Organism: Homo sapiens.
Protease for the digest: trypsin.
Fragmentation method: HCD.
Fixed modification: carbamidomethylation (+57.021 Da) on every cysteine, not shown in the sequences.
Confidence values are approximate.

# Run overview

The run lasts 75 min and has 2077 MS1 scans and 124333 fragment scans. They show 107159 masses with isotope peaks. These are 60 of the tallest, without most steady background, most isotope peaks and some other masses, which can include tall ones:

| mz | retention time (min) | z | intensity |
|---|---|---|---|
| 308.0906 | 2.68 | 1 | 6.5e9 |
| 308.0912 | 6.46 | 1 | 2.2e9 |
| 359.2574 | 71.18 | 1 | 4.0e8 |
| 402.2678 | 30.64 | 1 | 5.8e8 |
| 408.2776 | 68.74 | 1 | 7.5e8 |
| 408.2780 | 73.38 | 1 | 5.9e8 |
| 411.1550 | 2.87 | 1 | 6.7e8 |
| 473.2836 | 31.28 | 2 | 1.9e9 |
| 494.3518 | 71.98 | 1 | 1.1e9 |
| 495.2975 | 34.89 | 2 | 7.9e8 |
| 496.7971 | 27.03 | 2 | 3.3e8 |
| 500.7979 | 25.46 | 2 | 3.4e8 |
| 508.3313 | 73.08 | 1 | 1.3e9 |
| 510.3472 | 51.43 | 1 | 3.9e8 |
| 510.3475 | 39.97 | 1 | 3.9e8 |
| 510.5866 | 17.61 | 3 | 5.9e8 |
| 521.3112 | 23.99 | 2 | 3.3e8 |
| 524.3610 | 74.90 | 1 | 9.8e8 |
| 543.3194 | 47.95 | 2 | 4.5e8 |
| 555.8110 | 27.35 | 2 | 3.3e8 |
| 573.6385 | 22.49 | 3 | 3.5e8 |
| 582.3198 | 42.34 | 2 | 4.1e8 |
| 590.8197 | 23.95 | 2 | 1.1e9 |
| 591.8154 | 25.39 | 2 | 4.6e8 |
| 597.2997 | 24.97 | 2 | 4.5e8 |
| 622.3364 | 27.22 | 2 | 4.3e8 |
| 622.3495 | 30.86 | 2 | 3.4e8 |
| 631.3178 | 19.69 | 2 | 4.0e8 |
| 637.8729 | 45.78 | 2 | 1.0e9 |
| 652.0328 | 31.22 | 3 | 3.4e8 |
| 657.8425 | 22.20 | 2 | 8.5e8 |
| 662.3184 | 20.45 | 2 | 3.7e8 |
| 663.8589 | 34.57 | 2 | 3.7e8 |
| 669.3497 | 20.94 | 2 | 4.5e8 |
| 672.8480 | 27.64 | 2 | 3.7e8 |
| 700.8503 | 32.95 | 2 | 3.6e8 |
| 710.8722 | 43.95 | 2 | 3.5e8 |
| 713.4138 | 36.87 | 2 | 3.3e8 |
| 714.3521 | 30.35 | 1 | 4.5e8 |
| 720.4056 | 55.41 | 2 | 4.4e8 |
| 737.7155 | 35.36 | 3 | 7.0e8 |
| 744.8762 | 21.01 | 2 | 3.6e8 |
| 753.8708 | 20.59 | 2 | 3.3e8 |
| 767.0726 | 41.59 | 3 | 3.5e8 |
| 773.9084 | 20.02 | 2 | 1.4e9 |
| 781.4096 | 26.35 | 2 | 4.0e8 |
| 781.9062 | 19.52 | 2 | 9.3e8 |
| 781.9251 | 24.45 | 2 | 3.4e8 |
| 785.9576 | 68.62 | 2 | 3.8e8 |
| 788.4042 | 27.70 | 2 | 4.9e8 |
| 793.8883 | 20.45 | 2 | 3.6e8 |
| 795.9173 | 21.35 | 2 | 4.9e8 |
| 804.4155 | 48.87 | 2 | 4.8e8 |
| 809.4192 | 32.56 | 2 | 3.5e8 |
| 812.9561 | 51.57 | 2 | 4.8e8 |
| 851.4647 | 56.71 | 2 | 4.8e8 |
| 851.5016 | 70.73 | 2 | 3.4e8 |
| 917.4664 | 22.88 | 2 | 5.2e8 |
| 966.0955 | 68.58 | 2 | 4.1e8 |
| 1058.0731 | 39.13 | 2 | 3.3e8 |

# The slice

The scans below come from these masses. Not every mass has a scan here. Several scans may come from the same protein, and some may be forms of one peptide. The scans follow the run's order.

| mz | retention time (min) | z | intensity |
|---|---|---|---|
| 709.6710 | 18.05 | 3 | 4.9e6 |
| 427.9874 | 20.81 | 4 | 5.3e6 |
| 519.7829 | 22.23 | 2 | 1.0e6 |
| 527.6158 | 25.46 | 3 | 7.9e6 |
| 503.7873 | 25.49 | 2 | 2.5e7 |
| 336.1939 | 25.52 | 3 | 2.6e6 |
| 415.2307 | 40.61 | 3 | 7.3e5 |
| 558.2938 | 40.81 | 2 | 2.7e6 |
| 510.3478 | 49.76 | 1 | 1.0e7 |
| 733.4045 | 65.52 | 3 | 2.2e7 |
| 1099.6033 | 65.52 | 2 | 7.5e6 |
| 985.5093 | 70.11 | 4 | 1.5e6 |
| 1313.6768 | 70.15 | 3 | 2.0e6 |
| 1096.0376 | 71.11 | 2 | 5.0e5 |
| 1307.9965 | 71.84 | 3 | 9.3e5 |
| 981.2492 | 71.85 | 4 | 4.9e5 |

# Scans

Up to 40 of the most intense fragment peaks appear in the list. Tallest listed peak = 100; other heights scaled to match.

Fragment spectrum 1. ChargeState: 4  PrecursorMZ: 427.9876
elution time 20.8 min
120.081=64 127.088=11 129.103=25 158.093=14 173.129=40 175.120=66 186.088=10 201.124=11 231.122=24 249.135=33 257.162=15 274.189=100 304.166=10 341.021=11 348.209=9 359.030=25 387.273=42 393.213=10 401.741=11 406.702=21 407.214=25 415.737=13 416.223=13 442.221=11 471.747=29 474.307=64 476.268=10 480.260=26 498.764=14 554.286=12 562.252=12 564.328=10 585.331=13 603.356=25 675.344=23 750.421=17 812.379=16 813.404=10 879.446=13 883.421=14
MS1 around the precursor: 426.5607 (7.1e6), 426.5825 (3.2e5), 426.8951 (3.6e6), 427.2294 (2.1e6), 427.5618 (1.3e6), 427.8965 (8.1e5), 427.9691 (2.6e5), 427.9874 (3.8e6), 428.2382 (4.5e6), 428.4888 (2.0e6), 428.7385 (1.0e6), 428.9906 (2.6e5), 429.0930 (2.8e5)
Likeliest peptide: KHVQLSHEFESLVR
Estimated probability: 0.99
From: Aromatic-L-amino-acid decarboxylase (DDC, P20711)
Peak identities: Imm-F 120.08, y1-NH3 158.09, internal LS-CO 173.13, y1 175.12, internal LS 201.12, b2-NH3 249.14, y2-NH3 257.16, y2 274.19, b3-NH3 348.21, y3 387.27, b7^2 415.74, b8-NH3^2 471.75, y4 474.31, b4-NH3 476.27, b8^2 480.26, y5-H2O 585.33, y5 603.36, y6 750.42

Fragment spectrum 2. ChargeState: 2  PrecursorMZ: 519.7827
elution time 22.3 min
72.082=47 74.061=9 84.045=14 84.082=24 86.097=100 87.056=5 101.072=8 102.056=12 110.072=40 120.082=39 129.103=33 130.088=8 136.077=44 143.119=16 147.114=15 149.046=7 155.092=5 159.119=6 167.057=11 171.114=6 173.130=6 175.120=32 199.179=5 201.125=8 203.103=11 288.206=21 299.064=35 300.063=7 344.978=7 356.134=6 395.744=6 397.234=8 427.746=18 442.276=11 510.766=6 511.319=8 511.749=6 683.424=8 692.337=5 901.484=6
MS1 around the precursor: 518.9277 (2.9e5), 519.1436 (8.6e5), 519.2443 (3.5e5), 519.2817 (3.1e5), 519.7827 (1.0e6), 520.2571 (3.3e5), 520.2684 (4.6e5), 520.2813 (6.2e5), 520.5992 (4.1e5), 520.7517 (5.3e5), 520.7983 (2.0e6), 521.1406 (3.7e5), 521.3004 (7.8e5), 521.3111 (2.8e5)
Likeliest peptide: HW(+31.99)QIPLGR
Estimated probability: 0.60
From: Aromatic-L-amino-acid decarboxylase (DDC, P20711), if the peptide is right
Peak identities: Imm-Q-NH3 84.05, Imm-L/I 86.10, Imm-Q 101.07, Imm-H 110.07, y1 175.12, b2 356.13, y4 442.28, parent-H2O^2 510.77, y6 683.42, y7 901.48

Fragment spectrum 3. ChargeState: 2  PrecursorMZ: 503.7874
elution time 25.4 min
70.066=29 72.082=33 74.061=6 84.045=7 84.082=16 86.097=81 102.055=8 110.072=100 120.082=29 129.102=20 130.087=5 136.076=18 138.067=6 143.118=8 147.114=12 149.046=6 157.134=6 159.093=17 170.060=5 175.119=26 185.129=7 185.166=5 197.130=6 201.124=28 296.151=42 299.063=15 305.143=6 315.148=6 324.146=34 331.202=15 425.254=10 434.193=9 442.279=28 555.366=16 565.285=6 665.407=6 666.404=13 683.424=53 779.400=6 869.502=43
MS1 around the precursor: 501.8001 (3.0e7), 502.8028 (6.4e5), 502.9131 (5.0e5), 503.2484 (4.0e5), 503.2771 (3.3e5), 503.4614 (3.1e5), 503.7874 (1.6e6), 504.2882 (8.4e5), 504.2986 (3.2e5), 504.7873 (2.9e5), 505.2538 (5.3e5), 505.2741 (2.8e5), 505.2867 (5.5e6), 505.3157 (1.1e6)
Likeliest peptide: HWQIPLGR
Estimated probability: 0.99
From: Aromatic-L-amino-acid decarboxylase (DDC, P20711)
Peak identities: Imm-P 70.07, Imm-Q-NH3 84.05, Imm-L/I 86.10, Imm-H 110.07, Imm-W 159.09, y1 175.12, a2 296.15, internal WQ 315.15, b2 324.15, y4-NH3 425.25, b3-H2O 434.19, y4 442.28, y5 555.37, b4 565.29, y6 683.42, y7 869.50

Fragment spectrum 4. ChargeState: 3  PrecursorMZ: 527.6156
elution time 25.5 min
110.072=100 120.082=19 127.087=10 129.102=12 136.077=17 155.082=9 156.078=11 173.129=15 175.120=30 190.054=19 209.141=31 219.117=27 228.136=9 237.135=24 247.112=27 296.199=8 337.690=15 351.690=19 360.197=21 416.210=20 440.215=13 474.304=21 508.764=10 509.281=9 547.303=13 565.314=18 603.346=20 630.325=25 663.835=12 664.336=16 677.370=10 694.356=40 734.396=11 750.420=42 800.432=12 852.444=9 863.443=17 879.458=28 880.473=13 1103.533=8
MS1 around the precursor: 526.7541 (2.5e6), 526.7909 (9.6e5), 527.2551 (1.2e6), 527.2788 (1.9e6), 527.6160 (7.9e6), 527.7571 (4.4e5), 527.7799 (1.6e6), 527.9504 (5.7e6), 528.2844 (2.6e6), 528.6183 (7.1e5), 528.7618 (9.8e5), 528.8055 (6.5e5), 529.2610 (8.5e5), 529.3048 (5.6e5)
Against scan 1, the neutral mass is about 128.10 Da lighter. Recurring here: that scan's y1, y4, y5 and y6. Moved by the same mass, divided by the ion's charge: scan 1's b7^2 to 351.69 (b6^2 here), b8^2 to 416.21 (b7^2 here).
Likeliest peptide: HVQLSHEFESLVR
Estimated probability: 0.99
From: Aromatic-L-amino-acid decarboxylase (DDC, P20711)
Peak identities: Imm-H 110.07, Imm-F 120.08, y1 175.12, a2 209.14, internal VQ 228.14, b2 237.14, b6^2 351.69, b7^2 416.21, y4 474.30, y8^2 508.76, b5-H2O 547.30, b5 565.31, y5 603.35, y11-H2O^2 663.84, y11-NH3^2 664.34, y6 750.42, y7 879.46, y9 1103.53

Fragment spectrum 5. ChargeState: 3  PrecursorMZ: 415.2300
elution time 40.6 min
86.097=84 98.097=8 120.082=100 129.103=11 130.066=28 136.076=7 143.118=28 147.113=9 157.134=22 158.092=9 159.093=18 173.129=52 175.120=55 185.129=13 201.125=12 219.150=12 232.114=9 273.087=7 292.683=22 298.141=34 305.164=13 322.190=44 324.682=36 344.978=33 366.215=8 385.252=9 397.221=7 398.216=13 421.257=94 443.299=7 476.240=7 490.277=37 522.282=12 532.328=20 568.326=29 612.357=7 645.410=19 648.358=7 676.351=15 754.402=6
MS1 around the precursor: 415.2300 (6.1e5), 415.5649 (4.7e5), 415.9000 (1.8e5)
Likeliest peptide: SLK(+14.02)M(+15.99)WFVFR
Estimated probability: 0.90
From: Aromatic-L-amino-acid decarboxylase (DDC, P20711)
Peak identities: Imm-L/I 86.10, Imm-F 120.08, y1-NH3 158.09, Imm-W 159.09, a2 173.13, y1 175.12, b2 201.13, y2-NH3 305.16, y2 322.19, y3 421.26, b4 490.28, y7^2 522.28, y4 568.33, b5-CH4SO 612.36, a5 648.36, b5 676.35, y5 754.40

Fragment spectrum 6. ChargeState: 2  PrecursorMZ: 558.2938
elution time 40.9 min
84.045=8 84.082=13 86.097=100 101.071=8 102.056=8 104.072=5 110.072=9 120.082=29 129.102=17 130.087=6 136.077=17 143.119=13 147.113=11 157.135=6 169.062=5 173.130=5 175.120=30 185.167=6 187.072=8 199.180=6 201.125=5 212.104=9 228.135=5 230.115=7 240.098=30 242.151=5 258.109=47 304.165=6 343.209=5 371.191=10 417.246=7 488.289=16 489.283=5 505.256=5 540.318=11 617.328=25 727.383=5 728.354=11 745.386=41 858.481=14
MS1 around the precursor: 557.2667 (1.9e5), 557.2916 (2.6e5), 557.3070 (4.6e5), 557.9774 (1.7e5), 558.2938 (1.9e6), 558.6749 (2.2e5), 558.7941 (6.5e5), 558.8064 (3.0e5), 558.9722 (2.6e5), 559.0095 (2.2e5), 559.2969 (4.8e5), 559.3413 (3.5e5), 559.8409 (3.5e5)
Likeliest peptide: (+27.99)-ASALQEALER
Estimated probability: 0.85
From: Aromatic-L-amino-acid decarboxylase (DDC, P20711)
Peak identities: Imm-E-H2O 84.05, Imm-L/I 86.10, Imm-Q 101.07, Imm-E 102.06, b2-H2O 169.06, y1 175.12, b2 187.07, a3 230.12, b3-H2O 240.10, internal LQ 242.15, b3 258.11, y2 304.17, b4 371.19, y3 417.25, y4 488.29, y5 617.33, y6-H2O 727.38, y6-NH3 728.35, y6 745.39, y7 858.48

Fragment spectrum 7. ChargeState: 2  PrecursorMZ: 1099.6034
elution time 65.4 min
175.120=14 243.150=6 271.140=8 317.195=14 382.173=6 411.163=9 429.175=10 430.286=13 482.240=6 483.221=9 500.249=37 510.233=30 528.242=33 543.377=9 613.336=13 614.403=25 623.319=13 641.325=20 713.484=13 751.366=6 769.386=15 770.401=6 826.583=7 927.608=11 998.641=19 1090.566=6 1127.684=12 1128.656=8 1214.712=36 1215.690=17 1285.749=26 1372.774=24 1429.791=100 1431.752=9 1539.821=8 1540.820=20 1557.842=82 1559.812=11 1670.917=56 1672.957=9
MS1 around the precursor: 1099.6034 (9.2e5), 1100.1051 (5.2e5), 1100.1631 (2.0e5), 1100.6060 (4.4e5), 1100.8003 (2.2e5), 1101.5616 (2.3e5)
Likeliest peptide: AGEGGGVIQGSASEATLVALLAAR
Estimated probability: 0.99
From: Aromatic-L-amino-acid decarboxylase (DDC, P20711)
Peak identities: y1 175.12, internal GGGV 271.14, y3 317.20, b6-H2O 411.16, b6 429.18, a7 500.25, b7-H2O 510.23, b7 528.24, a8 613.34, y6 614.40, b8-H2O 623.32, b8 641.33, b9-H2O 751.37, b9 769.39, y9 927.61, y10 998.64, y11 1127.68, y12 1214.71, y13 1285.75, y14 1372.77, y15 1429.79, y16-NH3 1540.82, y16 1557.84, y17 1670.92

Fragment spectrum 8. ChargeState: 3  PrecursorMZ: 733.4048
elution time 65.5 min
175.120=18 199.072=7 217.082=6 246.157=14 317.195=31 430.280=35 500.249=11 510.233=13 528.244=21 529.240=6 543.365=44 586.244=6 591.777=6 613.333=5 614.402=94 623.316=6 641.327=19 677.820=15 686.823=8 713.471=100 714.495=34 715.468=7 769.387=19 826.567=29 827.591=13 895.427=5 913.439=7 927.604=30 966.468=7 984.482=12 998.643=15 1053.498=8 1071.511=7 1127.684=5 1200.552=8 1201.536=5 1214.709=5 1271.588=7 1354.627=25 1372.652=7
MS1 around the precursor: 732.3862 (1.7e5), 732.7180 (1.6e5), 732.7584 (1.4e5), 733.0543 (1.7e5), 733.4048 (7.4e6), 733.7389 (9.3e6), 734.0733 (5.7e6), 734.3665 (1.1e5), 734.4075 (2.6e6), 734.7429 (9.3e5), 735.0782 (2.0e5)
Same neutral mass as scan 7, in a different charge state and at about the same time. Shared peaks include that scan's b9, y1, y3, y6, y9, y10, y11 and y12.
Likeliest peptide: AGEGGGVIQGSASEATLVALLAAR
Estimated probability: 0.99
From: Aromatic-L-amino-acid decarboxylase (DDC, P20711)
Peak identities: y1 175.12, internal SE-H2O 199.07, internal SE 217.08, y2 246.16, y3 317.20, y4 430.28, a7 500.25, b7-H2O 510.23, b7 528.24, y5 543.37, a8 613.33, y6 614.40, b8-H2O 623.32, b8 641.33, y7 713.47, b9 769.39, b11-H2O 895.43, b11 913.44, y9 927.60, b12-H2O 966.47, b12 984.48, y10 998.64, b13-H2O 1053.50, b13 1071.51, y11 1127.68, b14 1200.55, y12 1214.71, b15 1271.59, b16-H2O 1354.63, b16 1372.65

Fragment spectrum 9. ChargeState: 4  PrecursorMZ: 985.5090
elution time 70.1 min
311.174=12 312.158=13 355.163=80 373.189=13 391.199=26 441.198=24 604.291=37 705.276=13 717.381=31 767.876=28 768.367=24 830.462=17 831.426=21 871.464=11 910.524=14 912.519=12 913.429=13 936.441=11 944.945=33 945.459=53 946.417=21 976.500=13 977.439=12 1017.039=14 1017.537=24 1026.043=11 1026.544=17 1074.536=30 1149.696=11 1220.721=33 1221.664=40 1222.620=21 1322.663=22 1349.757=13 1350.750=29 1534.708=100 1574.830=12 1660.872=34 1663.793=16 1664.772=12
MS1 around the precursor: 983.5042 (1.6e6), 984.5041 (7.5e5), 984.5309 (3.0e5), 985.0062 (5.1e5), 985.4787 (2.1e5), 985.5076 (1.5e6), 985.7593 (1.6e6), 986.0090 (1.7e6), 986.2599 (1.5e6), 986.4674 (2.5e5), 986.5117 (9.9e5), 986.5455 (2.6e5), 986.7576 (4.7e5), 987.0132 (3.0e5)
Likeliest peptide: QVYPDVEPGYLRPLIPAAAPQEPDTFEDIINDVEK
Estimated probability: 0.90
From: Aromatic-L-amino-acid decarboxylase (DDC, P20711)
Peak identities: internal PAAA 311.17, internal PDV 312.16, internal PQE 355.16, b3-H2O 373.19, b3 391.20, internal PDVE 441.20, y5 604.29, internal PDTFED 705.28, y6 717.38, y13^2 767.88, y7 830.46, y16-NH3^2 936.44, y16^2 944.95, b19-H2O^2 1017.04, b19-NH3^2 1017.54, b19^2 1026.04, b19^2+i 1026.54, y9 1074.54, y11 1322.66, y13 1534.71, y14 1663.79

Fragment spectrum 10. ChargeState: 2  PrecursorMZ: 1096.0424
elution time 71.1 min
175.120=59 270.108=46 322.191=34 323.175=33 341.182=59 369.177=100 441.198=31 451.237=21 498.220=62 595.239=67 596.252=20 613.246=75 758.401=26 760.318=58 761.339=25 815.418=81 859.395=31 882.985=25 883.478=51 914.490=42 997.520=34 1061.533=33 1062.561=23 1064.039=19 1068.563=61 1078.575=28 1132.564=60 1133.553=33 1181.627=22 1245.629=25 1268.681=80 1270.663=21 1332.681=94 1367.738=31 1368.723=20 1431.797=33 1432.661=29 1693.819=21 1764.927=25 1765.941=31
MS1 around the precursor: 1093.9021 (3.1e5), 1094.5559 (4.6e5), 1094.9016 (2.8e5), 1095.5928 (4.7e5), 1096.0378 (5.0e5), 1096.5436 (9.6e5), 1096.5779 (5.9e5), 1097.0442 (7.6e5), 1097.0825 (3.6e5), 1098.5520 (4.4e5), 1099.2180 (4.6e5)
Likeliest peptide: (+27.99)-SGPVEDFVSLAM(+15.99)VGGHLEFR
Estimated probability: 0.90
From: Basement membrane-specific heparan sulfate proteoglycan core protein (HSPG2, P98160)
Peak identities: y1 175.12, b3 270.11, y2 322.19, a4 341.18, b4 369.18, internal PVED 441.20, y3 451.24, b5 498.22, b6-H2O 595.24, b6 613.25, y6 758.40, b7 760.32, y7 815.42, b8 859.40, y8 914.49, y9-CH4SO 997.52, y9 1061.53, parent-CH4SO^2 1064.04, y10-CH4SO 1068.56, y10 1132.56, y11 1245.63, y12-CH4SO 1268.68, y12 1332.68, y15 1693.82

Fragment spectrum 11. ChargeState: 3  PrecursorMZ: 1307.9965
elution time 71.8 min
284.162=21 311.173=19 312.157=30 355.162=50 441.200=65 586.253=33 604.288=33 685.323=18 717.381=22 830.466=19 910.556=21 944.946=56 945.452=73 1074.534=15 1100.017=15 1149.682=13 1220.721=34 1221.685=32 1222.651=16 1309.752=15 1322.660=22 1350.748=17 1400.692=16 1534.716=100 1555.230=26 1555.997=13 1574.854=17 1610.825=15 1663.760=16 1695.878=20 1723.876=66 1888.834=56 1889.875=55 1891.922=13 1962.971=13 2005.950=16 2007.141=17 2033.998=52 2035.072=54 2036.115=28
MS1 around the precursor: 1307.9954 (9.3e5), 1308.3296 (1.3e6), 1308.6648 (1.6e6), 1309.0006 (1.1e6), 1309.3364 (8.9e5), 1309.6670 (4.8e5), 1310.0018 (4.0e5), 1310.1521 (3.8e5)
Compared with scan 9, the neutral mass is about 17.04 Da lighter. Recurring here: that scan's y5, y6, y7, y9, y11, y13, y14 and y16^2.
Likeliest peptide: (-17.03)-QVYPDVEPGYLRPLIPAAAPQEPDTFEDIINDVEK
Estimated probability: 0.90
From: Aromatic-L-amino-acid decarboxylase (DDC, P20711)
Peak identities: internal PAAA 311.17, internal PDV 312.16, internal PQE 355.16, internal PDVE 441.20, b5 586.25, y5 604.29, b6 685.32, y6 717.38, y7 830.47, y16^2 944.95, y16^2+i 945.45, y9 1074.53, y20^2 1100.02, y11 1322.66, b12 1400.69, y13 1534.72, b14 1610.83, y14 1663.76, b15 1723.88

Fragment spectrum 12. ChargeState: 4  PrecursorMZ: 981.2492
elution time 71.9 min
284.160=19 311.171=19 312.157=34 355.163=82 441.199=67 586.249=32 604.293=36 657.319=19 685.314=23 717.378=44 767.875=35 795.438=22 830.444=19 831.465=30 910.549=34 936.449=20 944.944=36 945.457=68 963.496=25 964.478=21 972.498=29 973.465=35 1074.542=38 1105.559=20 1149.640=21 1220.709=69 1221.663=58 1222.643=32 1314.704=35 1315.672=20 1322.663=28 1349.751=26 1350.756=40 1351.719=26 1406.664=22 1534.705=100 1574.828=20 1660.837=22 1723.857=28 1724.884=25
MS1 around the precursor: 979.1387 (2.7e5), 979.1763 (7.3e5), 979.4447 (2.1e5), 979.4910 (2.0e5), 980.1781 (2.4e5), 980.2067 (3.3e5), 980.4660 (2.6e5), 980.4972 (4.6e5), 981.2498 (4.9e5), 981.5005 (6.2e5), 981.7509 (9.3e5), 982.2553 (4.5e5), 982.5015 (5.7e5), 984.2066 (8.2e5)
Same neutral mass as scan 11, in a different charge state and at about the same time. Recurring here: that scan's b5, b6, y5, y6, y9, y11, y13 and y16^2.
Likeliest peptide: (-17.03)-QVYPDVEPGYLRPLIPAAAPQEPDTFEDIINDVEK
Estimated probability: 0.60
From: Aromatic-L-amino-acid decarboxylase (DDC, P20711), if the peptide is right
Peak identities: internal PAAA 311.17, internal PDV 312.16, internal PQE 355.16, internal PDVE 441.20, b5 586.25, y5 604.29, a6 657.32, b6 685.31, y6 717.38, y13^2 767.88, y16-NH3^2 936.45, y16^2 944.94, y9 1074.54, y11 1322.66, y13 1534.71

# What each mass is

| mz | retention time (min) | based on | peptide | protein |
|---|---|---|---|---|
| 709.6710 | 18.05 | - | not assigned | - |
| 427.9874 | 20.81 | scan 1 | KHVQLSHEFESLVR | DDC |
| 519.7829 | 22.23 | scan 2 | HW(+31.99)QIPLGR (uncertain) | DDC, if the peptide is right |
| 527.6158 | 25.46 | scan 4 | HVQLSHEFESLVR | DDC |
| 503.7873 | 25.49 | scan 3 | HWQIPLGR | DDC |
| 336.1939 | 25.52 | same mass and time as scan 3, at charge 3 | HWQIPLGR | DDC |
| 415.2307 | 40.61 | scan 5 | SLK(+14.02)M(+15.99)WFVFR | DDC |
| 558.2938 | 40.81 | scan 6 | (+27.99)-ASALQEALER | DDC |
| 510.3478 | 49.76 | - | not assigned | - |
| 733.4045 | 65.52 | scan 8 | AGEGGGVIQGSASEATLVALLAAR | DDC |
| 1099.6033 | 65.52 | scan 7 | AGEGGGVIQGSASEATLVALLAAR | DDC |
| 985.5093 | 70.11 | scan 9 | QVYPDVEPGYLRPLIPAAAPQEPDTFEDIINDVEK | DDC |
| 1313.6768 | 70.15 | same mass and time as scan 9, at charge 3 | QVYPDVEPGYLRPLIPAAAPQEPDTFEDIINDVEK | DDC |
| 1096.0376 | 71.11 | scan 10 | (+27.99)-SGPVEDFVSLAM(+15.99)VGGHLEFR | HSPG2 |
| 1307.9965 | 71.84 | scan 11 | (-17.03)-QVYPDVEPGYLRPLIPAAAPQEPDTFEDIINDVEK | DDC |
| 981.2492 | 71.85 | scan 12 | (-17.03)-QVYPDVEPGYLRPLIPAAAPQEPDTFEDIINDVEK (uncertain) | DDC, if the peptide is right |

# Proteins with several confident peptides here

- Scans 1, 3, 4, 5, 6, 7, 8, 9 and 11: 7 peptides of Aromatic-L-amino-acid decarboxylase (DDC, P20711). These scans cover residues 28-62, 137-160, 219-228, 348-355, 359-367 and 380-393 of its 480 residues. Scans 2 and 12 may belong here too.